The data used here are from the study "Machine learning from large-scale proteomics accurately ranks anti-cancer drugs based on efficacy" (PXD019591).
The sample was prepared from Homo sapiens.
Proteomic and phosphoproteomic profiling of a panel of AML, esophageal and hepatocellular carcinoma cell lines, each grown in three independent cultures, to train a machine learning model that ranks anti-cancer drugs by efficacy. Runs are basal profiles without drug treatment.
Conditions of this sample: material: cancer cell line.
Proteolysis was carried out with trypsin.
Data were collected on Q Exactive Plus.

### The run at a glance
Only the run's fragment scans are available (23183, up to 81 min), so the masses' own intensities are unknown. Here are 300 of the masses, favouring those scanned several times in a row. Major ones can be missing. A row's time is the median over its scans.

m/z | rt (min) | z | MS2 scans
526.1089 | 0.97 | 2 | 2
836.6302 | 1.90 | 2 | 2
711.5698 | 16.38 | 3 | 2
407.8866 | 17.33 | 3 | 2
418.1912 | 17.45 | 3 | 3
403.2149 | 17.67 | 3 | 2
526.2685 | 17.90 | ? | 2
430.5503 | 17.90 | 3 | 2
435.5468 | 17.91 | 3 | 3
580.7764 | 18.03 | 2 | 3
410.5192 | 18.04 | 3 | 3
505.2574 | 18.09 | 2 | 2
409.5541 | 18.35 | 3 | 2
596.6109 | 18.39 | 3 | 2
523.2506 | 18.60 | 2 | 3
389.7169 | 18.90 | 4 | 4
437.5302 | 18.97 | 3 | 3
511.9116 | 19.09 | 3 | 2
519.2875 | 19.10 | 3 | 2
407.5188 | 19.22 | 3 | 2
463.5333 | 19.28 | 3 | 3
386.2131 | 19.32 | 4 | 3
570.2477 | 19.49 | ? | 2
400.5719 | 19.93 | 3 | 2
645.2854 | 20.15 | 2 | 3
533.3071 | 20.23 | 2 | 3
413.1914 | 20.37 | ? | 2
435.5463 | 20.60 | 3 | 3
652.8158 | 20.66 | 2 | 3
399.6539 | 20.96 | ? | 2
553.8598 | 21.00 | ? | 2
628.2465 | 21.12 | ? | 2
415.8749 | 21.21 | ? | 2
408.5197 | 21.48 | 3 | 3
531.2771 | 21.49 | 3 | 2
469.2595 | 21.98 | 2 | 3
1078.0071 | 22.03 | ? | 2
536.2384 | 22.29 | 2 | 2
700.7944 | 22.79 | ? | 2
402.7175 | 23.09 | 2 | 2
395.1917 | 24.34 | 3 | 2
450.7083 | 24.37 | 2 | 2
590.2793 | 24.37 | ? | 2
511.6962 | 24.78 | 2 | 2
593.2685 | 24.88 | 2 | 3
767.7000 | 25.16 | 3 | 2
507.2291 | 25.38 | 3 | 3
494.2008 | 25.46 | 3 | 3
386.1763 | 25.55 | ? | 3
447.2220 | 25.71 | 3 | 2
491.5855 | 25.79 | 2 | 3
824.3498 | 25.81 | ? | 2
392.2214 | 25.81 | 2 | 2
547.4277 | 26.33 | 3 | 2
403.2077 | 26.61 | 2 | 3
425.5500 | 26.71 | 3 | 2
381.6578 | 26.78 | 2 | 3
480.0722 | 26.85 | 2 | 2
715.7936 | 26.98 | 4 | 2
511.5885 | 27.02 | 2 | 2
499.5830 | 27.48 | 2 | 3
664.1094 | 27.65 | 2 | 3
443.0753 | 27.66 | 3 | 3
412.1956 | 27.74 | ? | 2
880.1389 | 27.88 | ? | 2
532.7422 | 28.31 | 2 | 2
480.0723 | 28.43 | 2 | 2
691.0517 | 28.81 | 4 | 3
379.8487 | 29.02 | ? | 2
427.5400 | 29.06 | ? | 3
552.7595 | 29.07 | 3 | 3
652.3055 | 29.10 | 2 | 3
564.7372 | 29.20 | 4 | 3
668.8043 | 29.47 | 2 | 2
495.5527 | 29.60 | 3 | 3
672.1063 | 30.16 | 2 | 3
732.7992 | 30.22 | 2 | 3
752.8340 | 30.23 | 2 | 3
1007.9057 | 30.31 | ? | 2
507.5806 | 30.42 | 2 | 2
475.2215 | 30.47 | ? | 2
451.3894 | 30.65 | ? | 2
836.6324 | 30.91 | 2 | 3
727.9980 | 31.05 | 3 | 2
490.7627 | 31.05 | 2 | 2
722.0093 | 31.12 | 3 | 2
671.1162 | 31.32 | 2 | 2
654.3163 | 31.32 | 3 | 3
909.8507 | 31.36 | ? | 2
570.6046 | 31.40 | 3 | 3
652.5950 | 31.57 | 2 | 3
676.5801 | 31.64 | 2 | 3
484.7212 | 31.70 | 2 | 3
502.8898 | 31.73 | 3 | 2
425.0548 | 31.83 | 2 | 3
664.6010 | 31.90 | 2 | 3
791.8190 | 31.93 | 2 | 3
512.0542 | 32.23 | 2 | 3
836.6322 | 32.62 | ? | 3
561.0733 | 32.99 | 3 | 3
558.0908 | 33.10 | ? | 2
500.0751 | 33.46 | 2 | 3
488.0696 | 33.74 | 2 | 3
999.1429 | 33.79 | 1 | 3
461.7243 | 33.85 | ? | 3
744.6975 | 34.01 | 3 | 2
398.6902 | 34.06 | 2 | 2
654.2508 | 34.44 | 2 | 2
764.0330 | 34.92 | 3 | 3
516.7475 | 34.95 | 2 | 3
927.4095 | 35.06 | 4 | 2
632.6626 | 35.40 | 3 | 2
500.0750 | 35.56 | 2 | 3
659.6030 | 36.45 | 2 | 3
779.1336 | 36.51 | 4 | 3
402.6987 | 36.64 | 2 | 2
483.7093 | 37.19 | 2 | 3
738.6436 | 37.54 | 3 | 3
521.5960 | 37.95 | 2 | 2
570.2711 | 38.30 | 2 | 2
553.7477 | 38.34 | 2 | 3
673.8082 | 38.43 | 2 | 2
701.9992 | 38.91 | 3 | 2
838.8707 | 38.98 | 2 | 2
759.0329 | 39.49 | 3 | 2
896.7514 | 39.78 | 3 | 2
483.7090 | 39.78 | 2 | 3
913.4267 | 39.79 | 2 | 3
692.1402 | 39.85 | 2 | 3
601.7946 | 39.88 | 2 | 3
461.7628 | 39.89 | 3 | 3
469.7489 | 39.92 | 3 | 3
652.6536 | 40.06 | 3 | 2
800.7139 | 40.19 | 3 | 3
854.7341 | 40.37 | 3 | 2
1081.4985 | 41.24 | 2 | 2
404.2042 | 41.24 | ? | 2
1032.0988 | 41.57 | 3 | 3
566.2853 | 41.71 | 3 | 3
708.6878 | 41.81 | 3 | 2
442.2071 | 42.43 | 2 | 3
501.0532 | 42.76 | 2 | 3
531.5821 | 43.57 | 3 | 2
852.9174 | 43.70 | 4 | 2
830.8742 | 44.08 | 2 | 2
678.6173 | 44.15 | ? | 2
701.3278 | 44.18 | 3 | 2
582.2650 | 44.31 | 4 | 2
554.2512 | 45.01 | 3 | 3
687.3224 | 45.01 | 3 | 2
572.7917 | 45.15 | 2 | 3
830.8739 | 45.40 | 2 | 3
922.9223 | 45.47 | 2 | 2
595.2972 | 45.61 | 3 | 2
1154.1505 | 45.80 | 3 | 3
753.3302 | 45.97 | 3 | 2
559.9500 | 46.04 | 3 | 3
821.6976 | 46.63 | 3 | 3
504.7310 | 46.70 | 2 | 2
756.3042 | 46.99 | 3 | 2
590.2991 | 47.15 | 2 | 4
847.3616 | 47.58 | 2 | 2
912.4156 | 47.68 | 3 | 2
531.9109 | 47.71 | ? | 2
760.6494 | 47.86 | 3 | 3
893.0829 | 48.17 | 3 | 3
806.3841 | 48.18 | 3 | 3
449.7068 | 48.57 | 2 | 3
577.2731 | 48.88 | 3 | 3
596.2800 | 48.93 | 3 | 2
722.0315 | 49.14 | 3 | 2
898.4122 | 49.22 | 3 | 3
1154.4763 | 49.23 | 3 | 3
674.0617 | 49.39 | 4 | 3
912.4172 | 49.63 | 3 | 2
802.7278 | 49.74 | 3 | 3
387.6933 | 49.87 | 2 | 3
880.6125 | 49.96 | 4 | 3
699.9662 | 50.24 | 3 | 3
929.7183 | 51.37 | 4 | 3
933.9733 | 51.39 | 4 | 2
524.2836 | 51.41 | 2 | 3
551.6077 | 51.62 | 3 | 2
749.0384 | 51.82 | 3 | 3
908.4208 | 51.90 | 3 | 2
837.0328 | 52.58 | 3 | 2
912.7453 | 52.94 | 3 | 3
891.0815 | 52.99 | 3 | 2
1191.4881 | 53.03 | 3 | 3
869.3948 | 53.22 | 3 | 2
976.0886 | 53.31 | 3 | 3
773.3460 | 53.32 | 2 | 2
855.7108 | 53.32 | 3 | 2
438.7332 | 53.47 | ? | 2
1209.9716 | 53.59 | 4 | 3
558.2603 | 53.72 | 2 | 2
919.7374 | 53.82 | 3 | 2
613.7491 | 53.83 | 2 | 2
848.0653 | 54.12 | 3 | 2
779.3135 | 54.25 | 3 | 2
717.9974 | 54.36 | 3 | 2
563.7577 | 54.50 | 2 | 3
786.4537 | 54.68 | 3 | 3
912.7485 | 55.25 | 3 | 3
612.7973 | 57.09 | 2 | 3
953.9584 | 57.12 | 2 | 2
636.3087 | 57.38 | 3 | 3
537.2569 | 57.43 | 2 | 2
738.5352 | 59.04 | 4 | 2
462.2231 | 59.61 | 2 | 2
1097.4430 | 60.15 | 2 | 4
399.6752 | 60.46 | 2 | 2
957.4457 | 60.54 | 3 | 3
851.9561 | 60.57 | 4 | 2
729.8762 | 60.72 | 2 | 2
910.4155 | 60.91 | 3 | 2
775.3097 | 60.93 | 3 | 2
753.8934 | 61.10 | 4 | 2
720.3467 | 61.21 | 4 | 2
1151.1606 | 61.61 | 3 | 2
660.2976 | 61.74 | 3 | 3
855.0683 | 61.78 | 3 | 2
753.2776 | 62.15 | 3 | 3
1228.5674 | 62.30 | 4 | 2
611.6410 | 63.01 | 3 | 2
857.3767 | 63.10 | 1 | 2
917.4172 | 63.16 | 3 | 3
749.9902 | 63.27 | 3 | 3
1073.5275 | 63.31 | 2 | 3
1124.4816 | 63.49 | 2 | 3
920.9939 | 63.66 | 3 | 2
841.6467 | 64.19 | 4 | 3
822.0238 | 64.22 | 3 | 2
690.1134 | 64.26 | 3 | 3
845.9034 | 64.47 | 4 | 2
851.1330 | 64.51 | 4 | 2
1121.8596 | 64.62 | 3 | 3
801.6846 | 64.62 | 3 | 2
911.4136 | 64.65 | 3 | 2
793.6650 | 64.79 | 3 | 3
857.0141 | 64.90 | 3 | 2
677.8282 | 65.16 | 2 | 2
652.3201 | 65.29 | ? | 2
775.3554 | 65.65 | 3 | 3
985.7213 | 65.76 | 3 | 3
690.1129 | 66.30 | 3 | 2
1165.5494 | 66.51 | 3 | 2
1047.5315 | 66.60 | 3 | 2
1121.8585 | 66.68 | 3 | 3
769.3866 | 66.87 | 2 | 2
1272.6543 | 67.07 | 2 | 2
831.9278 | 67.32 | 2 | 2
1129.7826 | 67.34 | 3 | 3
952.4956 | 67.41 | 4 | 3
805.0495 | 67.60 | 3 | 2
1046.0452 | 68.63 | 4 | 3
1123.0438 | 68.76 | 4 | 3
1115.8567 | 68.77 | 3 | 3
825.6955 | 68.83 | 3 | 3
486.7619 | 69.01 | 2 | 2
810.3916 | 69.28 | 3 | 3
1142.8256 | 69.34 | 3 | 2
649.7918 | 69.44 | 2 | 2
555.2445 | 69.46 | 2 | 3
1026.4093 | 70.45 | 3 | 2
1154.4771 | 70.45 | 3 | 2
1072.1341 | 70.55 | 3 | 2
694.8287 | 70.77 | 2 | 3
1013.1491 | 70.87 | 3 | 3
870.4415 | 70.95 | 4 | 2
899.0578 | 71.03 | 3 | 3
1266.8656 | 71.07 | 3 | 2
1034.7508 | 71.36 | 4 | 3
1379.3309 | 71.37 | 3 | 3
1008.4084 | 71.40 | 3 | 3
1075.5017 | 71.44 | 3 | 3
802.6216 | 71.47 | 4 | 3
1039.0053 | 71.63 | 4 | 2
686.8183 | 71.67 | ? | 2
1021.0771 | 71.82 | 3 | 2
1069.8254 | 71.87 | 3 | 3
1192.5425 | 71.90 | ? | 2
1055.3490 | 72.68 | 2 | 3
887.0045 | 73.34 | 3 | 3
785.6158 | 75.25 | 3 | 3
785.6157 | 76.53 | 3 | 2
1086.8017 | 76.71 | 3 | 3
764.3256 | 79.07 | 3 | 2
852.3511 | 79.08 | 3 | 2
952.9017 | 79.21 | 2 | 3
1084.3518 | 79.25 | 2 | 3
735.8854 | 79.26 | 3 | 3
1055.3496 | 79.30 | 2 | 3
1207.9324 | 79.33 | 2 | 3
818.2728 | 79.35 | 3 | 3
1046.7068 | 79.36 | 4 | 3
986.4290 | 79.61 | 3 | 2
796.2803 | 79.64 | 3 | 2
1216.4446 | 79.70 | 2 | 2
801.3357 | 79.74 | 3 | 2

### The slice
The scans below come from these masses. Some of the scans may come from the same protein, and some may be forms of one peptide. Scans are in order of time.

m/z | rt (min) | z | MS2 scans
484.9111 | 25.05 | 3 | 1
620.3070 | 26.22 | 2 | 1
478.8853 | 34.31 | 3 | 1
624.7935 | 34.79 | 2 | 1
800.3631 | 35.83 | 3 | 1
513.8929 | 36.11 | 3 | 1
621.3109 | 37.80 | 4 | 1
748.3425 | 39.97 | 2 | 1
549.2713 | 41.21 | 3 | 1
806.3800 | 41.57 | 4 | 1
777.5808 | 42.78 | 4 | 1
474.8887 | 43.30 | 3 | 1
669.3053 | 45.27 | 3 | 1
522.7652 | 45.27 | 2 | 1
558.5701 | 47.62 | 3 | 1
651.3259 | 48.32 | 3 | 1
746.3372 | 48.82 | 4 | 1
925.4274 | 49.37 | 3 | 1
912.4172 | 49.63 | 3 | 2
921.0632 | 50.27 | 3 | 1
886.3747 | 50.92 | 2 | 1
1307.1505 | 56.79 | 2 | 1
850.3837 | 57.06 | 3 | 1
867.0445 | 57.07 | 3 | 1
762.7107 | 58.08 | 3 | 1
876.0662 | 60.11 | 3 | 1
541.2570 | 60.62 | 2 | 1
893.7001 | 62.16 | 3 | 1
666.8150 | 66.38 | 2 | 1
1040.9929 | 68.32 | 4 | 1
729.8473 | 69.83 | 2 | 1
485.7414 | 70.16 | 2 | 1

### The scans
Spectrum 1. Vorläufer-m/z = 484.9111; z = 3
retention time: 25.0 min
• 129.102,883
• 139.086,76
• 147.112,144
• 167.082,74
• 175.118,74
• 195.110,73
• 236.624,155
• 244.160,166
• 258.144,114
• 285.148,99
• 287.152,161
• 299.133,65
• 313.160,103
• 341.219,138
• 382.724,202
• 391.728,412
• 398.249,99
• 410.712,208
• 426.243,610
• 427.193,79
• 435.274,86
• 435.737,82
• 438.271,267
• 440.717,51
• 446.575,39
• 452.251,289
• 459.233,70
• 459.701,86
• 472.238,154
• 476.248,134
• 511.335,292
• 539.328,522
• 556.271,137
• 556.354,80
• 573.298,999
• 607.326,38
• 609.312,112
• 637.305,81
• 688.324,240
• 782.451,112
Annotated peaks: 147.112 is y1 +K; 195.110 is y3 2+ +NQ; 476.248 is y4 +S; 573.298 is y5 +P; 287.152 is y5 2+; 688.324 is y6 +D; 637.305 is b5; 440.717 is b7 2+ +KD; 129.102 is y1-H2O; 258.144 is y2-NH3; 556.271 is y5-NH3; 313.160 is b3-H3PO4; 426.243 is b4-H3PO4; 539.328 is b5-H3PO4; 782.451 is b7-H3PO4; 391.728 is b7-H3PO4 2+; 609.312 is a5; 452.251 is prec-H3PO4 3+; 299.133 is internal PSN; 427.193 is internal PSNQ
Candidate: RSS[Phospho]IIKDPSNQK (60%); or RS[Phospho]SIIKDPSNQK (40%)
From: Inactive phospholipase C-like protein 1 (PLCL1, Q15111)

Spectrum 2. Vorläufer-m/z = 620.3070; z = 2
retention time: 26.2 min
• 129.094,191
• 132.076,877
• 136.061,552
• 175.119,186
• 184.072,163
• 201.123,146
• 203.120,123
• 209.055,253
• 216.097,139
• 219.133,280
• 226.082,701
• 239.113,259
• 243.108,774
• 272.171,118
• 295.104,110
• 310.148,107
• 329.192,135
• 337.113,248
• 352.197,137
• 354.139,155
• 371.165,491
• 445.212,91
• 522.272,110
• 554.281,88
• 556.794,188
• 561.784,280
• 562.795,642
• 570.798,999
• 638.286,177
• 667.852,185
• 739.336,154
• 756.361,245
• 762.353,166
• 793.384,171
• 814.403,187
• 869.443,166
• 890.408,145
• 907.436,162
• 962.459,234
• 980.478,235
Annotated peaks: 219.133 is y2 +TV; 756.361 is y7; 869.443 is y8 +I; 243.108 is b2 +NQ; 371.165 is b3 +Q; 793.384 is b7; 907.436 is b8 +N; 201.123 is y2-H2O; 638.286 is y6-NH3; 739.336 is y7-NH3; 980.478 is y9-NH3; 554.281 is y10-H2O 2+; 226.082 is b2-NH3; 354.139 is b3-NH3; 890.408 is b8-NH3; 445.212 is b8-H2O 2+; 310.148 is internal THA; 352.197 is internal ITH
Candidate: NQQITHANNTV (99%)
From: Heat shock protein 105 kDa (HSPH1, Q92598)

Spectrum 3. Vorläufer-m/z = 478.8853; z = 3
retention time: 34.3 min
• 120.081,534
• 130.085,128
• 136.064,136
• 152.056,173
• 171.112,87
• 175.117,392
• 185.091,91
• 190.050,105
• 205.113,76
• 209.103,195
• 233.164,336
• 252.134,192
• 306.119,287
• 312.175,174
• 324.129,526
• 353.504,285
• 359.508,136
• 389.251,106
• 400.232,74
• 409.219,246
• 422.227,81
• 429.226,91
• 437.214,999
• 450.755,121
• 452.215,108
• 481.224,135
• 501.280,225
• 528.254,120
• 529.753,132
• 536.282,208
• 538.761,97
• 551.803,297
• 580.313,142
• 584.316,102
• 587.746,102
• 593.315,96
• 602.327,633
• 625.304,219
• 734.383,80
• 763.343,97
Annotated peaks: 175.117 is y1 +R; 312.175 is y2 +H; 528.254 is y4 +SE; 625.304 is y5 +P; 587.746 is y10 2+; 538.761 is y10-H3PO4 2+; 233.164 is a2; 120.081 is immonium F
Candidate: FLPPTSS[Phospho]PSEHR (45%); or FLPPTS[Phospho]SPSEHR (20%); or FLPPT[Phospho]SSPSEHR (15%)
From: RalA-binding protein 1 (RALBP1, Q15311), if the peptide is right

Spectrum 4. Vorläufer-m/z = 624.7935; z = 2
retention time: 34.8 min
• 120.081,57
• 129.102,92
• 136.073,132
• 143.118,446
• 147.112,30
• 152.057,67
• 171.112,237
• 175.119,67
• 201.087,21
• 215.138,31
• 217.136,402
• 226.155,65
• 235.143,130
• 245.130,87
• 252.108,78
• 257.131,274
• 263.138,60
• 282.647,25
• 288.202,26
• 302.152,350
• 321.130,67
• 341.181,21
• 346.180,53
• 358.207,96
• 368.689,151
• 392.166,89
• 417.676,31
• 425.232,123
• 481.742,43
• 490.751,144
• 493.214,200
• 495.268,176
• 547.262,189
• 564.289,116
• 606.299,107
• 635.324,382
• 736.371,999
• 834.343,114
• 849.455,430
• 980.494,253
Annotated peaks: 147.112 is y1 +K; 358.207 is y3 +NP; 495.268 is y4 +H; 834.343 is y7 +TAS[Phospho]; 417.676 is y7 2+; 171.112 is b2 +GI; 302.152 is b3 +M; 129.102 is y1-H2O; 226.155 is y2-H2O; 341.181 is y3-NH3; 564.289 is y5-H3PO4; 282.647 is y5-H3PO4 2+; 635.324 is y6-H3PO4; 736.371 is y7-H3PO4; 368.689 is y7-H3PO4 2+; 849.455 is y8-H3PO4; 425.232 is y8-H3PO4 2+; 980.494 is y9-H3PO4; 490.751 is y9-H3PO4 2+; 143.118 is a2; 215.138 is internal IT; 217.136 is internal IM-CO; 245.130 is internal IM; 252.108 is internal HN; 346.180 is internal MIT
Candidate: GIMITAS[Phospho]HNPK (98%)
From: Phosphopentomutase (PGM2, Q96G03)

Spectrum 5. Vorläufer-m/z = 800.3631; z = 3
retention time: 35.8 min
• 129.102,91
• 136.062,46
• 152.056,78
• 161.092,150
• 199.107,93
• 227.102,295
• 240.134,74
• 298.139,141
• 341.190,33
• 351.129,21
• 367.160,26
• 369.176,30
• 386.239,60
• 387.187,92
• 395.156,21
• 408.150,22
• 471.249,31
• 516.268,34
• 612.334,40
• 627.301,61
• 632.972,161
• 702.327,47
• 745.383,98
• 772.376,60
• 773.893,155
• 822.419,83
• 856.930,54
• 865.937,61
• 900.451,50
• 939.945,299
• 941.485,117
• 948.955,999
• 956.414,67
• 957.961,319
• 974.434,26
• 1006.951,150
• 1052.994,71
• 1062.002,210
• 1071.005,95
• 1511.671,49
Annotated peaks: 161.092 is y2 +AA; 387.187 is y4 +PE; 386.239 is b3 +KEK; 612.334 is b5 +PE; 941.485 is b8 +LSE; 471.249 is b8 2+; 745.383 is b13 2+; 773.893 is b14 2+ +G; 822.419 is b15 2+ +P; 865.937 is b16 2+ +S; 1006.951 is b18 2+ +S[Phospho]D; 369.176 is y4-H2O; 240.134 is b2-H2O; 856.930 is b16-H2O 2+; 900.451 is b17-H3PO4 2+; 957.961 is b18-H3PO4 2+; 1071.005 is b20-H3PO4 2+; 298.139 is internal PEA
Candidate: KEKPELSEPSHLNGPSS[Phospho]DPEAA (50%); or KEKPELSEPSHLNGPS[Phospho]SDPEAA (40%)
From: Serine/threonine-protein kinase WNK1 (WNK1, Q9H4A3)

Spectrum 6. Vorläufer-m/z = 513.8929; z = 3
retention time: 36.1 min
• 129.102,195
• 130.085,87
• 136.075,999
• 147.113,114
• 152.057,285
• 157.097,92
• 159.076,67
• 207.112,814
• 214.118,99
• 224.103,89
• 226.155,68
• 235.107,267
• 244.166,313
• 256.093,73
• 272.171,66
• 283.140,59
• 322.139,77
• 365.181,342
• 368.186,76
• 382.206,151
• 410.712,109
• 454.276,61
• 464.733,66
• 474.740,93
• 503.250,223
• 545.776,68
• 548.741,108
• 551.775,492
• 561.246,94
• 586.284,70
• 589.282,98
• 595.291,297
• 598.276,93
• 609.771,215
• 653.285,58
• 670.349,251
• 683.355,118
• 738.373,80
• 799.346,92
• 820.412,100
Annotated peaks: 147.113 is y1 +K; 244.166 is y2 +P; 799.346 is y7; 561.246 is y11 2+; 609.771 is y12 2+ +P; 653.285 is y13 2+ +S; 235.107 is b2 +AY; 322.139 is b3 +S; 129.102 is y1-H2O; 130.085 is y1-NH3; 226.155 is y2-H2O; 157.097 is y3-H3PO4 2+; 207.112 is a2; 283.140 is internal PGGA; 136.075 is immonium Y
Candidate: AYSPGGAHGMLSS[Phospho]PK (70%); or AYSPGGAHGMLS[Phospho]SPK (15%)
From: AT-rich interactive domain-containing protein 3A (ARID3A, Q99856)

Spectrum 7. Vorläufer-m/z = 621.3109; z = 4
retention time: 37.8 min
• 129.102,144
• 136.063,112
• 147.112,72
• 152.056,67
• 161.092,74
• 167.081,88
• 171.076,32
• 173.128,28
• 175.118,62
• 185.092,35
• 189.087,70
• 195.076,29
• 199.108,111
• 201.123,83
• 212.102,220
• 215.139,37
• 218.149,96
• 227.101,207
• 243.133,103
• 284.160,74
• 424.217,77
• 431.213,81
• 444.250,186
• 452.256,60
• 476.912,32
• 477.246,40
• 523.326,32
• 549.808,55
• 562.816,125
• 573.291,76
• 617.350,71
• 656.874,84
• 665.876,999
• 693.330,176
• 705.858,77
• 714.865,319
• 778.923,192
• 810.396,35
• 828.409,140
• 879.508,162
Annotated peaks: 147.112 is y1 +K; 218.149 is y2 +A; 714.865 is y12 2+; 476.912 is y12 3+; 189.087 is b2 +TS; 431.213 is b4 +LE; 828.409 is b8; 129.102 is y1-H2O; 201.123 is y2-NH3; 879.508 is y8-H3PO4; 617.350 is y11-H3PO4 2+; 665.876 is y12-H3PO4 2+; 705.858 is y12-H2O 2+; 778.923 is y14-H3PO4 2+; 171.076 is b2-H2O; 284.160 is b3-H2O; 810.396 is b8-H2O; 161.092 is a2; 167.081 is internal SP-H2O; 185.092 is internal SP; 199.108 is internal PE-CO; 212.102 is internal PN; 215.139 is internal LE-CO; 227.101 is internal PE; 243.133 is internal LE; 477.246 is y12 3+ isotope
Candidate: TSLEVSPNPEPPEKPVRT[Phospho]PEAK (90%)
From: Bridging integrator 2 (BIN2, Q9UBW5)

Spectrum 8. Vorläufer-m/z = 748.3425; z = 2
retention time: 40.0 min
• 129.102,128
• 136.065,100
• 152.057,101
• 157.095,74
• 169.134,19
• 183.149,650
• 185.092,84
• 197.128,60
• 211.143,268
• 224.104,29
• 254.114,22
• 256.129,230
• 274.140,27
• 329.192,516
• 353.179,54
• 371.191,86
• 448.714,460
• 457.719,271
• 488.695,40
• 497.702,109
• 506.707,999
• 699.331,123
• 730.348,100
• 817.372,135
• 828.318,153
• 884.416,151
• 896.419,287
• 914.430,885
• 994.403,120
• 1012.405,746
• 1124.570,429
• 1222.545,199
Annotated peaks: 329.192 is y3 +PGR; 828.318 is y8; 1012.405 is y10 +PS; 506.707 is y10 2+; 1222.545 is y12 +PL; 274.140 is b3 +SSV; 371.191 is b4 +P; 730.348 is y8-H3PO4; 817.372 is y9-H3PO4; 914.430 is y10-H3PO4; 994.403 is y10-H2O; 457.719 is y10-H3PO4 2+; 497.702 is y10-H2O 2+; 1124.570 is y12-H3PO4; 256.129 is b3-H2O; 353.179 is b4-H2O; 157.095 is internal PS-CO; 169.134 is internal VP-CO; 183.149 is internal PL-CO; 185.092 is internal PS; 197.128 is internal VP; 211.143 is internal PL
Candidate: SSVPLPSGSTSS[Phospho]PGR (65%); or SSVPLPSGSTS[Phospho]SPGR (10%); or SSVPLPSGS[Phospho]TSSPGR (5%); or SSVPLPSGST[Phospho]SSPGR (5%)
From: Sorting nexin-17 (SNX17, Q15036)

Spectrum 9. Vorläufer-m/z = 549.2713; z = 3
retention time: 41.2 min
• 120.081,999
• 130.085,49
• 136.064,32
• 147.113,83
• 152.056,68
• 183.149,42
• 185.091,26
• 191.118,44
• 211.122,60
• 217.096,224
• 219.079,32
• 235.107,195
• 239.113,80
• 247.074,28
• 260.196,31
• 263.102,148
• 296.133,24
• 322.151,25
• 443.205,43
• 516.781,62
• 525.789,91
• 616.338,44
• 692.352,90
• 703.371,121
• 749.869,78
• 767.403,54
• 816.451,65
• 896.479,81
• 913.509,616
Annotated peaks: 147.113 is y1 +K; 260.196 is y2 +I; 703.371 is y6; 816.451 is y7 +L; 913.509 is y8 +P; 525.789 is y9 2+ +H; 692.352 is y12 2+ +MTT; 749.869 is y13 2+ +D; 263.102 is b2 +FD; 130.085 is y1-NH3; 896.479 is y8-NH3; 516.781 is y9-H2O 2+; 235.107 is a2; 219.079 is internal DM-CO; 239.113 is internal TH; 247.074 is internal DM; 120.081 is immonium F
Candidate: FDMTTHPLTNNNIK (99%)
From: Golgi phosphoprotein 3 (GOLPH3, Q9H4A6)

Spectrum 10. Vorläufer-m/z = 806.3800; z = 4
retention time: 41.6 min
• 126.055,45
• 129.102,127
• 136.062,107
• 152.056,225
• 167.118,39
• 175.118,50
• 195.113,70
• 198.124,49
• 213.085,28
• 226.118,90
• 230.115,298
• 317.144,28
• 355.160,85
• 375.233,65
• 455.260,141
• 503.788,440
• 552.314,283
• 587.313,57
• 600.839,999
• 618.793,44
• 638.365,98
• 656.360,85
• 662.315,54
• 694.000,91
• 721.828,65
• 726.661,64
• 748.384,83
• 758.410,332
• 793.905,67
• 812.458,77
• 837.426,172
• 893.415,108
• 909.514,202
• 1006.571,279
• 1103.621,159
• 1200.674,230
Annotated peaks: 175.118 is y1 +R; 375.233 is y3 +LS; 587.313 is y5 +PD; 812.458 is y7 +PK; 909.514 is y8 +P; 455.260 is y8 2+; 1006.571 is y9 +P; 503.788 is y9 2+; 1103.621 is y10 +P; 552.314 is y10 2+; 1200.674 is y11 +P; 600.839 is y11 2+; 793.905 is y15 2+; 837.426 is y16 2+ +S; 656.360 is y12-H2O 2+; 893.415 is b8-H3PO4; 618.793 is b11-H3PO4 2+; 662.315 is b12-H3PO4 2+; 167.118 is internal PP-CO; 195.113 is internal PP; 213.085 is internal PD
Candidate: TKS[Phospho]KGS[Phospho]LEITESQSADAEPPPPPKPDLSR (25%); or T[Phospho]KSKGS[Phospho]LEITESQSADAEPPPPPKPDLSR (25%); or T[Phospho]KS[Phospho]KGSLEITESQSADAEPPPPPKPDLSR (25%)
From: Palmitoyltransferase ZDHHC5 (ZDHHC5, Q9C0B5), if the peptide is right

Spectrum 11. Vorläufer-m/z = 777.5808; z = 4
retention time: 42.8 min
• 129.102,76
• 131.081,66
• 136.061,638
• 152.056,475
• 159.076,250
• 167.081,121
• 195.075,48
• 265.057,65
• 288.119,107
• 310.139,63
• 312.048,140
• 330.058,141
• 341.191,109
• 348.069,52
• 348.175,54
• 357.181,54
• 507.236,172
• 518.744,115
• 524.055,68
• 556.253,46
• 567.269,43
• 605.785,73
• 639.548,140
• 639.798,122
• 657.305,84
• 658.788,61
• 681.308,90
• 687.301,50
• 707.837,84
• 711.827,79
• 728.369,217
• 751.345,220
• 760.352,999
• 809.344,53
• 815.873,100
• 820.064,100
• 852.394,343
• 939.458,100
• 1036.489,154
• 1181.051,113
Annotated peaks: 341.191 is y3 +HGK; 357.181 is y6 2+ +EKD; 809.344 is y14 2+; 159.076 is b2 +TG; 288.119 is b3 +E; 681.308 is b12 2+; 129.102 is y1-H2O; 348.175 is y6-H2O 2+; 556.253 is y10-H3PO4 2+; 605.785 is y11-H3PO4 2+; 711.827 is y13-H3PO4 2+; 760.352 is y14-H3PO4 2+; 1181.051 is y21-H3PO4 2+; 507.236 is b10-H3PO4 2+; 131.081 is a2; 310.139 is internal PPD
Candidate: TGEPS[Phospho]PPHDILHEPPDVVS[Phospho]DDEKDHGK (90%)
From: RalA-binding protein 1 (RALBP1, Q15311)

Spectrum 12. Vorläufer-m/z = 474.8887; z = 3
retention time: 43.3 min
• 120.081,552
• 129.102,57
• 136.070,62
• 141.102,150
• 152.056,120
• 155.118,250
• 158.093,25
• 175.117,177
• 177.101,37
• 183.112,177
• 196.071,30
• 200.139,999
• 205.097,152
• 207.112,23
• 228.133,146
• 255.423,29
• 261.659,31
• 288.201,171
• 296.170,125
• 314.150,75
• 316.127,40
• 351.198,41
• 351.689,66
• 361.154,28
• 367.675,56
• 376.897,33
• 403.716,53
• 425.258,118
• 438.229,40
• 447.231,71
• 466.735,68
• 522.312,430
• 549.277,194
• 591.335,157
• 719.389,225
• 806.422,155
Annotated peaks: 288.201 is y2 +RL; 425.258 is y3 +H; 522.312 is y4 +P; 261.659 is y4 2+; 228.133 is b2 +NI; 591.335 is y5-H3PO4; 296.170 is y5-H3PO4 2+; 719.389 is y6-H3PO4; 806.422 is y7-H3PO4; 403.716 is y7-H3PO4 2+; 447.231 is y8-H3PO4 2+; 549.277 is y10-H3PO4 2+; 200.139 is a2; 177.101 is internal FG-CO; 205.097 is internal FG; 120.081 is immonium F
Candidate: NIFGSSQS[Phospho]PHRL (98%)
From: Ras-related protein Rab-44 (RAB44, Q7Z6P3)

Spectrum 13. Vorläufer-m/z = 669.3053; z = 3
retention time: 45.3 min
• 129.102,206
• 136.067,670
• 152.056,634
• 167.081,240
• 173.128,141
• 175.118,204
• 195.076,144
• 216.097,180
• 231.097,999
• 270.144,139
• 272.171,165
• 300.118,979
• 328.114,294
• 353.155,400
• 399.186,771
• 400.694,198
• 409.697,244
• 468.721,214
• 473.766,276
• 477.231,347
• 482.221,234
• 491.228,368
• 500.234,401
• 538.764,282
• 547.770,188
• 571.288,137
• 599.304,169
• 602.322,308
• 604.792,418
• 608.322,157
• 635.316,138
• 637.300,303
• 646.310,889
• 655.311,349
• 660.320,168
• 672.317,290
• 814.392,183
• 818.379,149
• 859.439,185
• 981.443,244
Annotated peaks: 231.097 is y2 +PD; 216.097 is b2 +TN; 353.155 is b3 +H; 660.320 is b6 +IGH; 818.379 is b8 +TG; 409.697 is b8 2+; 981.443 is b9 +Y; 491.228 is b9 2+; 547.770 is b10 2+ +L; 604.792 is b11 2+ +N; 655.311 is b12 2+ +T; 300.118 is y3-H3PO4; 399.186 is y4-H3PO4; 500.234 is y5-H3PO4; 599.304 is y6-H3PO4; 814.392 is y8-H3PO4; 400.694 is b8-H2O 2+; 482.221 is b9-H2O 2+; 538.764 is b10-H2O 2+; 646.310 is b12-H2O 2+
Candidate: TNHIGHTGYLNTVTVS[Phospho]PD (98%)
From: Small ribosomal subunit protein RACK1 (RACK1, P63244)

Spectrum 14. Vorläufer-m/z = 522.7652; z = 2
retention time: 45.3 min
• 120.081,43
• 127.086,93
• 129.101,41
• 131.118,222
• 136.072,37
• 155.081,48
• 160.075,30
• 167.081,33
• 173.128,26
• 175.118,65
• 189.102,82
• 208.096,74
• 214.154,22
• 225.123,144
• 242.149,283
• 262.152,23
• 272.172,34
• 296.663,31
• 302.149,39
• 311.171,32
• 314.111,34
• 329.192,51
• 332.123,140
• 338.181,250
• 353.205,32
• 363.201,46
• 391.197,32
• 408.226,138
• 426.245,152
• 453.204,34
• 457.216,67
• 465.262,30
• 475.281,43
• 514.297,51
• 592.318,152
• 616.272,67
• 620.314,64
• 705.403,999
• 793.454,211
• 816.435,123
Annotated peaks: 175.118 is y1 +R; 272.172 is y2 +P; 329.192 is y3 +G; 426.245 is y4 +P; 262.152 is y5 2+ +P; 242.149 is b2 +LQ; 592.318 is y6-H3PO4; 296.663 is y6-H3PO4 2+; 705.403 is y7-H3PO4; 353.205 is y7-H3PO4 2+; 457.216 is y8-H2O 2+; 225.123 is b2-NH3; 214.154 is a2; 127.086 is internal PG-CO; 155.081 is internal PG
Candidate: LQLS[Phospho]PPGPR (99%)
From: Formin-binding protein 4 (FNBP4, Q8N3X1)

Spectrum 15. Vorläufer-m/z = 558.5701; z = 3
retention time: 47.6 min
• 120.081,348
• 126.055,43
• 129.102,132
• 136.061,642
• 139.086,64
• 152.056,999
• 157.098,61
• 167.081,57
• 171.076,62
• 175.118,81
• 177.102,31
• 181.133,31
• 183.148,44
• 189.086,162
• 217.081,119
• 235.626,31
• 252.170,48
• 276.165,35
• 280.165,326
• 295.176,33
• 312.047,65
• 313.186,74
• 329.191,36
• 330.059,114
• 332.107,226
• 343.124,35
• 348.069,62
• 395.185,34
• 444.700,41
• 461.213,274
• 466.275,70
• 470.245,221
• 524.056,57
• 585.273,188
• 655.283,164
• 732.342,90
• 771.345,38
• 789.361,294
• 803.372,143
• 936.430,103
Annotated peaks: 175.118 is y1 +R; 276.165 is y2 +T; 470.245 is y4 +GH; 235.626 is y4 2+; 585.273 is y5 +D; 732.342 is y6 +F; 789.361 is y7 +G; 395.185 is y7 2+; 936.430 is y8 +F; 771.345 is y7-H2O; 167.081 is b2-H2O; 280.165 is b3-H2O; 157.098 is a2; 120.081 is immonium F
Candidate: SPIS[Phospho]N[Deamidated]GTFGFDGHTR (85%); or S[Phospho]PISNGTFGFDGHTR as its M+1 isotope (5%)
From: Sodium-dependent phosphate transporter 2 (SLC20A2, Q08357)

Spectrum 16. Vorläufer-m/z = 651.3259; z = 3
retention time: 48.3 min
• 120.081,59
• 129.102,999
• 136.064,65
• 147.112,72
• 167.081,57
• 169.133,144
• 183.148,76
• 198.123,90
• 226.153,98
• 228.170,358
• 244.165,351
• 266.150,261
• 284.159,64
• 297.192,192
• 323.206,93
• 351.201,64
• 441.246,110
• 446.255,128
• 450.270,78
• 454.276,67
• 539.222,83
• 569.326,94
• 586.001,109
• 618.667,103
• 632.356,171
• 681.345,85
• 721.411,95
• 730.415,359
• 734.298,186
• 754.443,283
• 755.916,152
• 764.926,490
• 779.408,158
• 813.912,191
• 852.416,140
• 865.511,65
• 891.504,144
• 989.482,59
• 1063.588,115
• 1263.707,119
Annotated peaks: 147.112 is y1 +K; 244.165 is y2 +P; 539.222 is y5 +GAS[Phospho]; 852.416 is y8 +SLI; 989.482 is y9 +H; 681.345 is y13 2+; 779.408 is y15 2+ +PV; 228.170 is b2 +VK; 129.102 is y1-H2O; 226.153 is y2-H2O; 441.246 is y5-H3PO4; 754.443 is y8-H3PO4; 891.504 is y9-H3PO4; 446.255 is y9-H3PO4 2+; 1063.588 is y11-H3PO4; 1263.707 is y13-H3PO4; 632.356 is y13-H3PO4 2+; 730.415 is y15-H3PO4 2+; 813.912 is y16-H3PO4 2+; 297.192 is b3-H3PO4; 865.511 is b9-H3PO4; 618.667 is prec-H3PO4 3+; 266.150 is internal PVS-H2O; 284.159 is internal PVS; 569.326 is internal PVSLTA
Candidate: VKS[Phospho]PVSLTAHSLIGAS[Phospho]PK (98%)
From: Retinoblastoma-like protein 1 (RBL1, P28749)

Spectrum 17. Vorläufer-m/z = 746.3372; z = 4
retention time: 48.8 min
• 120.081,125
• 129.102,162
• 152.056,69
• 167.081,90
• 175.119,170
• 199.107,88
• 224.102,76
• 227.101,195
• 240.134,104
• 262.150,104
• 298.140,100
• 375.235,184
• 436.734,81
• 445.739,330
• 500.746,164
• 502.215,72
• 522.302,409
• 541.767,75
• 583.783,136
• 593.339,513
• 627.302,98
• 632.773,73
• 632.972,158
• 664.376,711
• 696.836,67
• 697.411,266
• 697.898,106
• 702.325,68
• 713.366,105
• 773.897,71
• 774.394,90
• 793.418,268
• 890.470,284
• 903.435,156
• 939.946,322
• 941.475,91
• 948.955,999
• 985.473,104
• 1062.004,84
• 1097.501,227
Annotated peaks: 175.119 is y1 +R; 262.150 is y2 +S; 375.235 is y3 +L; 522.302 is y4 +F; 593.339 is y5 +A; 664.376 is y6 +A; 793.418 is y7 +E; 890.470 is y8 +P; 445.739 is y8 2+; 773.897 is b14 2+; 436.734 is y8-H2O 2+; 240.134 is b2-H2O; 199.107 is internal PE-CO; 227.101 is internal PE; 298.140 is internal PEA; 120.081 is immonium F; 774.394 is b14 2+ isotope
Candidate: KEKPELSEPSHLNGPS[Phospho]S[Phospho]DPEAAFLSR (65%); or KEKPELSEPS[Phospho]HLNGPS[Phospho]SDPEAAFLSR (10%); or KEKPELSEPS[Phospho]HLNGPSS[Phospho]DPEAAFLSR (5%)
From: Serine/threonine-protein kinase WNK1 (WNK1, Q9H4A3), if the peptide is right

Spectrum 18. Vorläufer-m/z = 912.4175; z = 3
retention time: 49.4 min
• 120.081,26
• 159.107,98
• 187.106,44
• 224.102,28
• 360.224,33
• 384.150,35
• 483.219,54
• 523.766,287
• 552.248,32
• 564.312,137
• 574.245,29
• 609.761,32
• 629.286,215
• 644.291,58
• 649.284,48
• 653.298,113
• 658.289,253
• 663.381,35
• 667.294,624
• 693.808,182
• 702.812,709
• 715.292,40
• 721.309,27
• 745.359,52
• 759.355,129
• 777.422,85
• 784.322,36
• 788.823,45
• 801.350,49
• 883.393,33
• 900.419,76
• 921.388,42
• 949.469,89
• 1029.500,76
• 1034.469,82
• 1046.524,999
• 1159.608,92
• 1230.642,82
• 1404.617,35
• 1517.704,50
Annotated peaks: no ion series assigned
Candidate: none found

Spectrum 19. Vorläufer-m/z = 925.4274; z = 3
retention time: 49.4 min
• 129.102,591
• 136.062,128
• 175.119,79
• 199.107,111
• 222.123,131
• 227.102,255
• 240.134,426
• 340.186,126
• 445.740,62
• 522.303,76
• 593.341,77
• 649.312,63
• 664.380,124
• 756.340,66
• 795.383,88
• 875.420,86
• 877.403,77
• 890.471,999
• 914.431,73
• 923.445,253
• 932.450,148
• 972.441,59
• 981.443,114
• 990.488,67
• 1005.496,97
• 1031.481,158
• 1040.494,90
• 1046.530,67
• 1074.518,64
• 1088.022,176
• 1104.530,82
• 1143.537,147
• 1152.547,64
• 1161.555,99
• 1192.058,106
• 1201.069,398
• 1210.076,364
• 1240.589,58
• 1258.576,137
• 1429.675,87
Annotated peaks: 175.119 is y1 +R; 522.303 is y4 +FLS; 593.341 is y5 +A; 664.380 is y6 +A; 890.471 is y8 +PE; 445.740 is y8 2+; 1005.496 is y9 +D; 981.443 is y18 2+; 1074.518 is y10-H3PO4; 1161.555 is y11-H3PO4; 1429.675 is y14-H3PO4; 932.450 is y18-H3PO4 2+; 972.441 is y18-H2O 2+; 1040.494 is y20-H3PO4 2+; 1210.076 is y23-H3PO4 2+; 240.134 is b2-H2O; 795.383 is b7-H2O; 199.107 is internal PE-CO; 227.102 is internal PE; 340.186 is internal PEL
Candidate: EKPELSEPSHLNGPSS[Phospho]DPEAAFLSR (70%); or EKPELSEPSHLNGPS[Phospho]SDPEAAFLSR (20%); or EKPELSEPS[Phospho]HLNGPSSDPEAAFLSR (5%)
From: Serine/threonine-protein kinase WNK1 (WNK1, Q9H4A3)

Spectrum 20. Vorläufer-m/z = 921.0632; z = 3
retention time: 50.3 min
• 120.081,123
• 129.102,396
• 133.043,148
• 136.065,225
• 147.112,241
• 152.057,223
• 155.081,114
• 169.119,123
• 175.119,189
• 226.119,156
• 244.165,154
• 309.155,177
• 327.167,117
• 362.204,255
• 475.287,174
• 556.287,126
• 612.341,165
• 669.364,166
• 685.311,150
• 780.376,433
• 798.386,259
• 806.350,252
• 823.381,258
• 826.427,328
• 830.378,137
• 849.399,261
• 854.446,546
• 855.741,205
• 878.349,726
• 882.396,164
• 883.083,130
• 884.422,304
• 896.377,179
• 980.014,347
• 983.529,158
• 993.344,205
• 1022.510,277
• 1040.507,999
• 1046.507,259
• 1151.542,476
Annotated peaks: 147.112 is y1 +K; 362.204 is y3 +SQ; 475.287 is y4 +L; 612.341 is y5 +H; 669.364 is y6 +G; 854.446 is y8 +GQ; 1040.507 is y10 +GE; 884.422 is y17 2+; 129.102 is y1-H2O; 1151.542 is y11-NH3; 798.386 is y15-H2O 2+; 155.081 is internal PG; 226.119 is internal PGA; 327.167 is internal PGAT; 120.081 is immonium F; 133.043 is immonium C(cam)
Candidate: EGS[Phospho]GRFS[Phospho]LPGATC[Carbamidomethyl]LQGEGQGHLSQK (90%)
From: Gasdermin-D (GSDMD, P57764)

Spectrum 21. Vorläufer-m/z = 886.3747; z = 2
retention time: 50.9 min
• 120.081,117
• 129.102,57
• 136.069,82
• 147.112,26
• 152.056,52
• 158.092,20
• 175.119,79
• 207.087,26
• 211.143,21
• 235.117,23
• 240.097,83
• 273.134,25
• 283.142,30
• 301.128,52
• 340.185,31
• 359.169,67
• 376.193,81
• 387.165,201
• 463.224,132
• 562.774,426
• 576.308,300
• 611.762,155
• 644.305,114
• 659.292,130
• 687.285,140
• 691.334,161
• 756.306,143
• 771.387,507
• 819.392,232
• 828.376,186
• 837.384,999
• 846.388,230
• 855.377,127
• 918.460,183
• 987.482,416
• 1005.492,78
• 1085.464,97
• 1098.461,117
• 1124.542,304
Annotated peaks: 175.119 is y1 +R; 376.193 is y4 +GGS; 463.224 is y5 +S; 576.308 is y6 +L; 691.334 is y7 +D; 819.392 is y8 +Q; 918.460 is y9 +V; 1085.464 is y10 +S[Phospho]; 611.762 is y11 2+ +H; 240.097 is b2 +[Gln->pyro-Glu]-QQ; 387.165 is b3 +F; 687.285 is b5 +YH; 158.092 is y1-NH3; 987.482 is y10-H3PO4; 1124.542 is y11-H3PO4; 562.774 is y11-H3PO4 2+; 644.305 is y12-H3PO4 2+; 756.306 is b6-H3PO4; 855.377 is b7-H3PO4; 1098.461 is b9-H3PO4; 359.169 is a3; 659.292 is a5; 837.384 is prec-H3PO4 2+; 273.134 is internal YH-CO; 301.128 is internal YH; 120.081 is immonium F
Candidate: [Gln->pyro-Glu]-QQFYHS[Phospho]VQDLSGGSR (99%)
From: Serine/threonine-protein kinase A-Raf (ARAF, P10398)

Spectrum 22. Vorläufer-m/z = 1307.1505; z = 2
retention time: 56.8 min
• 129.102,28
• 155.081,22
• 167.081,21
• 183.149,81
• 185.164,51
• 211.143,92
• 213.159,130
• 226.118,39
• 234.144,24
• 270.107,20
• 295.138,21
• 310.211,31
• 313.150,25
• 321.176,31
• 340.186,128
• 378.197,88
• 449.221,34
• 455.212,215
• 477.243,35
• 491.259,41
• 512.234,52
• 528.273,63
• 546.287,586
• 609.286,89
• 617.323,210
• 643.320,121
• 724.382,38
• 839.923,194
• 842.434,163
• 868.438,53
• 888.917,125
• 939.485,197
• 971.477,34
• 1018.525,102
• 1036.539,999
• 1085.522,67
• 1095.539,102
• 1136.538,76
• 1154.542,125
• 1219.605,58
Annotated peaks: 234.144 is y2 +SK; 321.176 is y3 +S; 378.197 is y4 +G; 546.287 is y6 +PA; 617.323 is y7 +A; 842.434 is y9 +PQ; 939.485 is y10 +P; 1036.539 is y11 +P; 888.917 is y18 2+; 213.159 is b2 +VL; 129.102 is y1-H2O; 528.273 is y6-H2O; 1018.525 is y11-H2O; 1219.605 is y13-H3PO4; 839.923 is y18-H3PO4 2+; 868.438 is y19-H3PO4 2+; 1095.539 is y23-H3PO4 2+; 185.164 is a2; 155.081 is internal GP; 183.149 is internal IP-CO; 211.143 is internal IP; 226.118 is internal PQ; 270.107 is internal DGP; 313.150 is internal PAGS; 340.186 is internal PLE; 455.212 is internal PLED; 477.243 is internal PPPAN; 491.259 is internal PPPQA; 512.234 is internal PLEDG; 609.286 is internal PLEDGP
Candidate: VLIPLEDGPPPPANS[Phospho]PPPQAPAGSSK (99%)
From: Ras-related protein Rab-44 (RAB44, Q7Z6P3)

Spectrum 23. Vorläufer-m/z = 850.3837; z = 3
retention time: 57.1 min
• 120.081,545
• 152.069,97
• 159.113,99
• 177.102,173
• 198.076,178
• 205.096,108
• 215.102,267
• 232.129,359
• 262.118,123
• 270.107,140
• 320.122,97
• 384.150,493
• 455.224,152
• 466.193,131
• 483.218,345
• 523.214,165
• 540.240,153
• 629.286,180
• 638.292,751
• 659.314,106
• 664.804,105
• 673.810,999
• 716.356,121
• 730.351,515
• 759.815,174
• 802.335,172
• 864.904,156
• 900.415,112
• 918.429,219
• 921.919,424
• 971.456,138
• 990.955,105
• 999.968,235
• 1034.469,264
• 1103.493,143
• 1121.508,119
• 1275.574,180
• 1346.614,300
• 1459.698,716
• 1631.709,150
Annotated peaks: no ion series assigned
Candidate: unassigned

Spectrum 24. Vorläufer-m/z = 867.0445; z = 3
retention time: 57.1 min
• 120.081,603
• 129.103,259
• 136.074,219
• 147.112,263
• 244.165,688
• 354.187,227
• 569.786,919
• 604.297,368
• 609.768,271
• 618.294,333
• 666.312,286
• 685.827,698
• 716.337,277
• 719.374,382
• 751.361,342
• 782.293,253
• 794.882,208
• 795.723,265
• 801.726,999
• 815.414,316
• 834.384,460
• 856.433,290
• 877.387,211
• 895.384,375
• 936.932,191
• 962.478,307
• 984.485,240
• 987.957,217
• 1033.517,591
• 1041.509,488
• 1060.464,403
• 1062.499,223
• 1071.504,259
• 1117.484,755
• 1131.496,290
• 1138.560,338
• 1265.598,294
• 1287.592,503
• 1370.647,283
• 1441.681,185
Annotated peaks: 147.112 is y1 +K; 244.165 is y2 +P; 719.374 is y7; 856.433 is y8 +H; 984.485 is y10 +GA; 1041.509 is y11 +G; 1138.560 is y12 +P; 569.786 is y12 2+; 1060.464 is b9; 1131.496 is b10 +A; 129.103 is y1-H2O; 604.297 is y13-H3PO4 2+; 1370.647 is y14-H3PO4; 685.827 is y14-H3PO4 2+; 1441.681 is y15-H3PO4; 794.882 is y16-H3PO4 2+; 354.187 is b3-H3PO4; 782.293 is b7-H2O; 815.414 is b8-H3PO4; 895.384 is b8-H2O; 962.478 is b9-H3PO4; 1033.517 is b10-H3PO4; 834.384 is prec-H3PO4 3+; 120.081 is immonium F; 136.074 is immonium Y
Candidate: RQS[Phospho]FGGSLFAYS[Phospho]PGGAHGMLSSPK (90%); or RQSFGGS[Phospho]LFAYS[Phospho]PGGAHGMLSSPK (5%)
From: AT-rich interactive domain-containing protein 3A (ARID3A, Q99856)

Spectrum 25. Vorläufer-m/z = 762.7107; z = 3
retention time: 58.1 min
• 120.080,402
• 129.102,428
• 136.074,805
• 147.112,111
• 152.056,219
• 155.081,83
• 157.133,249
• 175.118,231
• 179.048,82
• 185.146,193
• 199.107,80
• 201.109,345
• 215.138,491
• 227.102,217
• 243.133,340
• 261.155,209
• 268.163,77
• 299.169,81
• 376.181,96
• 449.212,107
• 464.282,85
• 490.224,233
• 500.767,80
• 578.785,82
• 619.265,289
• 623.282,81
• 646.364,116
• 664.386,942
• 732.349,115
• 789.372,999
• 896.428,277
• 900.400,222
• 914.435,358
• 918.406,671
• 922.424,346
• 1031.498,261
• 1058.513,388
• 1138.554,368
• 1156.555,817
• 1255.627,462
Annotated peaks: 147.112 is y1 +K; 261.155 is y2 +N; 376.181 is y3 +N[Deamidated]; 490.224 is y4 +N; 619.265 is y5 +E; 732.349 is y6 +L; 789.372 is y7 +G; 918.406 is y8 +E; 1031.498 is y9 +I; 243.133 is b2 +EL; 914.435 is b8; 1156.555 is b10 +IE; 578.785 is b10 2+; 1255.627 is b11 +V; 129.102 is y1-H2O; 900.400 is y8-H2O; 896.428 is b8-H2O; 1138.554 is b10-H2O; 215.138 is a2; 136.074 is immonium Y
Candidate: ELYLSHNGIEVIEGLENN[Deamidated]NK (85%); or ELYLSHNGIEVIEGLEN[Deamidated]NNK (5%)
From: Protein phosphatase 1 regulatory subunit 7 (PPP1R7, Q15435)

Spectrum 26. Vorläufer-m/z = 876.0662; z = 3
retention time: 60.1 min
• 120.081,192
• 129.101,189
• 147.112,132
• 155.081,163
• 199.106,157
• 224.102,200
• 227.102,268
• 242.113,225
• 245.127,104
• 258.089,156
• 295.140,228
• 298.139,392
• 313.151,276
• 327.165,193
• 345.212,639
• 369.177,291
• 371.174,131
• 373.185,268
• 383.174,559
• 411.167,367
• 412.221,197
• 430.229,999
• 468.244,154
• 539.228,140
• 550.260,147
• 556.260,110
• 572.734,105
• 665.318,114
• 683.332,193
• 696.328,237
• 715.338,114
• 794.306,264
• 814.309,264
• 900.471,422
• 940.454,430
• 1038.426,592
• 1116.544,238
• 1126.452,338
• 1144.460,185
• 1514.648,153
Annotated peaks: 430.229 is y5; 199.106 is b2 +TP; 327.165 is b3 +Q; 665.318 is b7; 1144.460 is b11; 1514.648 is b14 +PC[Carbamidomethyl]L; 412.221 is y5-H2O; 550.260 is b6-H2O; 814.309 is b8-H2O; 1126.452 is b11-H2O; 224.102 is internal PGS-H2O; 242.113 is internal PGS; 295.140 is internal PNT-H2O; 298.139 is internal PEA; 313.151 is internal PNT; 369.177 is internal PEAA; 371.174 is internal PC[Carbamidomethyl]L; 468.244 is internal PEAAV
Candidate: TPQPGSPS[Phospho]PNTPC[Carbamidomethyl]LPEAAVSQPGSAV (35%); or TPQPGS[Phospho]PSPNTPC[Carbamidomethyl]LPEAAVSQPGSAV (20%)
From: Telomere length regulation protein TEL2 homolog (TELO2, Q9Y4R8), if the peptide is right

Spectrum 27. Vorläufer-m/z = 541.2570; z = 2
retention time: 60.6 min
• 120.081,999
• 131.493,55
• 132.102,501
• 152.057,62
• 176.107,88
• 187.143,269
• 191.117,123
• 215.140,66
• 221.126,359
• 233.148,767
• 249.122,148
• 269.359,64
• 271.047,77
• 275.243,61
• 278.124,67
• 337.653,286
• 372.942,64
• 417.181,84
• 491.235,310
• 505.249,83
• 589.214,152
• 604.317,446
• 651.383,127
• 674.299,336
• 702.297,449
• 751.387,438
Annotated peaks: 132.102 is y1 +I; 233.148 is y2 +T; 589.214 is b5; 702.297 is b6 +I; 215.140 is y2-H2O; 491.235 is b5-H3PO4; 604.317 is b6-H3PO4; 751.387 is b7-H3PO4; 674.299 is a6; 249.122 is internal FT; 120.081 is immonium F
Candidate: VNT[Phospho]HGIFTI (99%)
From: Heat shock protein 105 kDa (HSPH1, Q92598)

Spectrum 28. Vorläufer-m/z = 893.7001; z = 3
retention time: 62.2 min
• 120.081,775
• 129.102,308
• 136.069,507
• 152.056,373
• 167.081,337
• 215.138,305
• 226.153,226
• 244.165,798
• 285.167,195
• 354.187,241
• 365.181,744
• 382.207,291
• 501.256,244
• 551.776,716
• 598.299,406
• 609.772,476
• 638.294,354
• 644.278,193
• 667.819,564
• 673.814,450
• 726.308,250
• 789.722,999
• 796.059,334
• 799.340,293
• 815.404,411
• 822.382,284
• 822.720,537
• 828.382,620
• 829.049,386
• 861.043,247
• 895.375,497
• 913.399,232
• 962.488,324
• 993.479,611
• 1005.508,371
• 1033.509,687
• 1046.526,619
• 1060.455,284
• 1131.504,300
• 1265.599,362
Compared with scan 24, the neutral mass is about 79.97 Da heavier. The peaks in common include that scan's b9, b10 and y2. Moved by the same mass, divided by the ion's charge: scan 24's y7 to 799.340, y12 2+ to 609.772.
Annotated peaks: 244.165 is y2 +PK; 799.340 is y7; 609.772 is y12 2+; 285.167 is b2 +RQ; 913.399 is b8; 1060.455 is b9 +F; 1131.504 is b10 +A; 129.102 is y1-H2O; 226.153 is y2-H2O; 644.278 is y13-H3PO4 2+; 354.187 is b3-H3PO4; 501.256 is b4-H3PO4; 815.404 is b8-H3PO4; 895.375 is b8-H2O; 962.488 is b9-H3PO4; 1033.509 is b10-H3PO4; 861.043 is prec-H3PO4 3+; 120.081 is immonium F
Candidate: RQS[Phospho]FGGSLFAYS[Phospho]PGGAHGMLSS[Phospho]PK (75%); or RQS[Phospho]FGGSLFAYS[Phospho]PGGAHGMLS[Phospho]SPK (10%)
From: AT-rich interactive domain-containing protein 3A (ARID3A, Q99856)

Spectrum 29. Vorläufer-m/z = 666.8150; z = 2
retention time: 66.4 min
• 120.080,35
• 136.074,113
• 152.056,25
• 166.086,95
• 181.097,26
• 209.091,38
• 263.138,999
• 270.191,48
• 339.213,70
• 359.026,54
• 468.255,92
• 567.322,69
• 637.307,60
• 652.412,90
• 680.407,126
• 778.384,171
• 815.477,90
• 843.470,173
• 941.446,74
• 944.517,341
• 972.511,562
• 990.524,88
Annotated peaks: 166.086 is y1 +F; 263.138 is y2 +P; 270.191 is b2 +RL; 778.384 is b6; 941.446 is b7 +Y; 339.213 is b3-H3PO4; 468.255 is b4-H3PO4; 567.322 is b5-H3PO4; 680.407 is b6-H3PO4; 843.470 is b7-H3PO4; 972.511 is b8-H3PO4; 120.080 is immonium F; 136.074 is immonium Y
Candidate: RLS[Phospho]EVIYEPF (99%)
From: Testis-expressed protein 2 (TEX2, Q8IWB9)

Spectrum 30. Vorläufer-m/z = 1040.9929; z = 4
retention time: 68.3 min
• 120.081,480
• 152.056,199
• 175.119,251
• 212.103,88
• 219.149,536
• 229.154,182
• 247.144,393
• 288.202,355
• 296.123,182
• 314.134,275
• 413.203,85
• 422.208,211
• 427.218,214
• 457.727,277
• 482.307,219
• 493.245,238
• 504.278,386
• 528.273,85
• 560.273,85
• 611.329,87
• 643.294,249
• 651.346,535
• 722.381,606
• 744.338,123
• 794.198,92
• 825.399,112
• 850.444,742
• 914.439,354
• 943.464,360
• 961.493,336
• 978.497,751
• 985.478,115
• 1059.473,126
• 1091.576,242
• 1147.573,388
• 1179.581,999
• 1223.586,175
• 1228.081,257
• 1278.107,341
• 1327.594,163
Annotated peaks: 175.119 is y1 +R; 288.202 is y2 +L; 504.278 is y4 +SE; 651.346 is y5 +F; 722.381 is y6 +A; 850.444 is y7 +Q; 978.497 is y8 +Q; 1091.576 is y9 +L; 643.294 is y17 3+; 247.144 is b2 +VF; 560.273 is b5 +PSE; 1179.581 is y22-H3PO4 2+; 1327.594 is y24-NH3 2+; 219.149 is a2; 296.123 is internal PSE-H2O; 314.134 is internal PSE; 427.218 is internal PSEI; 120.081 is immonium F
Candidate: VFPSEITDTVAASTAQSPGM[Oxidation]NLSHSASSLS[Phospho]LQQAFSELR (25%); or VFPSEITDTVAASTAQSPGM[Oxidation]NLSHSASS[Phospho]LSLQQAFSELR (15%); or VFPSEITDTVAASTAQSPGM[Oxidation]NLSHSAS[Phospho]SLSLQQAFSELR (15%); or VFPSEITDTVAASTAQSPGM[Oxidation]NLSHS[Phospho]ASSLSLQQAFSELR (15%)
From: Serine/threonine-protein kinase WNK1 (WNK1, Q9H4A3), if the peptide is right

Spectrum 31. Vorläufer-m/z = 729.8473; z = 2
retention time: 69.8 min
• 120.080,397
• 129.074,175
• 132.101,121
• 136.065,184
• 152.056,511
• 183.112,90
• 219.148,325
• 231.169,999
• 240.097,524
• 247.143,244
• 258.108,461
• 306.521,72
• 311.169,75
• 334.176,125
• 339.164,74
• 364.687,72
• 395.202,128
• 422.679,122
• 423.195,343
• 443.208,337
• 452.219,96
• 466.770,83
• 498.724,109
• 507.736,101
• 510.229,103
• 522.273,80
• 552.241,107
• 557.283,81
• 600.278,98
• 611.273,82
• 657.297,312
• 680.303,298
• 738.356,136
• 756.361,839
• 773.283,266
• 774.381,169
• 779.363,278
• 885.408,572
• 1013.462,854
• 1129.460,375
Annotated peaks: 132.101 is y1 +L; 231.169 is y2 +V; 247.143 is b2 +VF; 334.176 is b3 +S; 773.283 is b7; 1129.460 is b10 +VEQ; 774.381 is b8-H3PO4; 219.148 is a2; 120.080 is immonium F
Candidate: VFSSS[Phospho]QGVEQVVL (60%); or VFSS[Phospho]SQGVEQVVL (35%)
From: U6 snRNA-associated Sm-like protein LSm8 (LSM8, O95777)

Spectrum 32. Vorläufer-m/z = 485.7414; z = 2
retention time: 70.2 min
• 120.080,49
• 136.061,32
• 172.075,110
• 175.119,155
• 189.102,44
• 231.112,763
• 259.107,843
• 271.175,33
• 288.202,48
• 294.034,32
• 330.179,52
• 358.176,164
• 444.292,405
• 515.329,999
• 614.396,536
Annotated peaks: 175.119 is y1 +R; 288.202 is y2 +I; 444.292 is y4 +GV; 515.329 is y5 +A; 614.396 is y6 +V; 271.175 is y2-NH3; 259.107 is b2-H3PO4; 358.176 is b3-H3PO4; 120.080 is immonium F
Candidate: [Acetyl]-S[Phospho]FVAGVIR (99%)
From: DNA mismatch repair protein Mlh1 (MLH1, P40692)

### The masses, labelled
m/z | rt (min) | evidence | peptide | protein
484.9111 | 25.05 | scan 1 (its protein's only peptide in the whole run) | RSS[Phospho]IIKDPSNQK (site uncertain) | PLCL1 (rests on one peptide)
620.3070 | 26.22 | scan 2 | NQQITHANNTV | HSPH1
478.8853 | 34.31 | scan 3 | FLPPTSS[Phospho]PSEHR (only a guess) | RALBP1, if the peptide is right
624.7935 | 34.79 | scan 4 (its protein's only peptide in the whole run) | GIMITAS[Phospho]HNPK | PGM2 (rests on one peptide)
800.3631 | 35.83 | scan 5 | KEKPELSEPSHLNGPSS[Phospho]DPEAA (site uncertain) | WNK1
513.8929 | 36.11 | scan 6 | AYSPGGAHGMLSS[Phospho]PK (site uncertain) | ARID3A
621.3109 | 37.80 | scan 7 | TSLEVSPNPEPPEKPVRT[Phospho]PEAK | BIN2
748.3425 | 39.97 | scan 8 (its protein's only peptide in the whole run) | SSVPLPSGSTSS[Phospho]PGR (site uncertain) | SNX17 (rests on one peptide)
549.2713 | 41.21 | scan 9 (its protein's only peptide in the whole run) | FDMTTHPLTNNNIK | GOLPH3 (rests on one peptide)
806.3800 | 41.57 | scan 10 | TKS[Phospho]KGS[Phospho]LEITESQSADAEPPPPPKPDLSR (only a guess) | ZDHHC5, if the peptide is right
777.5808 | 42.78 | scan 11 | TGEPS[Phospho]PPHDILHEPPDVVS[Phospho]DDEKDHGK | RALBP1
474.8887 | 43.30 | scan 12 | NIFGSSQS[Phospho]PHRL | RAB44
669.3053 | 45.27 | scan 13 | TNHIGHTGYLNTVTVS[Phospho]PD | RACK1
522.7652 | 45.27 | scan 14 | LQLS[Phospho]PPGPR | FNBP4
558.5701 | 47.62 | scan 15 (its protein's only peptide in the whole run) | SPIS[Phospho]N[Deamidated]GTFGFDGHTR (modification uncertain) | SLC20A2 (rests on one peptide)
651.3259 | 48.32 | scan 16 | VKS[Phospho]PVSLTAHSLIGAS[Phospho]PK | RBL1
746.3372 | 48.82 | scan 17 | KEKPELSEPSHLNGPS[Phospho]S[Phospho]DPEAAFLSR (uncertain) | WNK1, if the peptide is right
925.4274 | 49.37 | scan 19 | EKPELSEPSHLNGPSS[Phospho]DPEAAFLSR (site uncertain) | WNK1
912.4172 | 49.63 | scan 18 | no label | -
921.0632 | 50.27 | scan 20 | EGS[Phospho]GRFS[Phospho]LPGATC[Carbamidomethyl]LQGEGQGHLSQK | GSDMD
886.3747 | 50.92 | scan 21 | [Gln->pyro-Glu]-QQFYHS[Phospho]VQDLSGGSR | ARAF
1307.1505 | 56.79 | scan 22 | VLIPLEDGPPPPANS[Phospho]PPPQAPAGSSK | RAB44
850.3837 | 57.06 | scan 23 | no label | -
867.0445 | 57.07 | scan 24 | RQS[Phospho]FGGSLFAYS[Phospho]PGGAHGMLSSPK (site uncertain) | ARID3A
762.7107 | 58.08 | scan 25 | ELYLSHNGIEVIEGLENN[Deamidated]NK (site uncertain) | PPP1R7
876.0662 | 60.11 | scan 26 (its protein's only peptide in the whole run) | TPQPGSPS[Phospho]PNTPC[Carbamidomethyl]LPEAAVSQPGSAV (only a guess) | TELO2, if the peptide is right (rests on one peptide)
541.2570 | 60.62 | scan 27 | VNT[Phospho]HGIFTI | HSPH1
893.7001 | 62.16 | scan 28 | RQS[Phospho]FGGSLFAYS[Phospho]PGGAHGMLSS[Phospho]PK (site uncertain) | ARID3A
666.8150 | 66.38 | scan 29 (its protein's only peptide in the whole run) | RLS[Phospho]EVIYEPF | TEX2 (rests on one peptide)
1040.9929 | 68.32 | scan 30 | VFPSEITDTVAASTAQSPGM[Oxidation]NLSHSASSLS[Phospho]LQQAFSELR (only a guess) | WNK1, if the peptide is right
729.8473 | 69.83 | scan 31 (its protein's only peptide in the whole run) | VFSSS[Phospho]QGVEQVVL (site uncertain) | LSM8 (rests on one peptide)
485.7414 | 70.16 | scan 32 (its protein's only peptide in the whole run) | [Acetyl]-S[Phospho]FVAGVIR | MLH1 (rests on one peptide)

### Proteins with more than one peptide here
- Scans 2 and 27: 2 peptides of Heat shock protein 105 kDa (HSPH1, Q92598). These scans cover residues 54-64 and 484-492 of its 858 residues.
- Scans 5 and 19: 2 peptides of Serine/threonine-protein kinase WNK1 (WNK1, Q9H4A3). These scans cover residues 1996-2021 of its 2382 residues. Scans 17 and 30 may belong here too.
- Scans 6, 24 and 28: 2 peptides of AT-rich interactive domain-containing protein 3A (ARID3A, Q99856). These scans cover residues 351-374 of its 593 residues.
- Scans 12 and 22: 2 peptides of Ras-related protein Rab-44 (RAB44, Q7Z6P3). These scans cover residues 108-119 and 495-520 of its 1021 residues.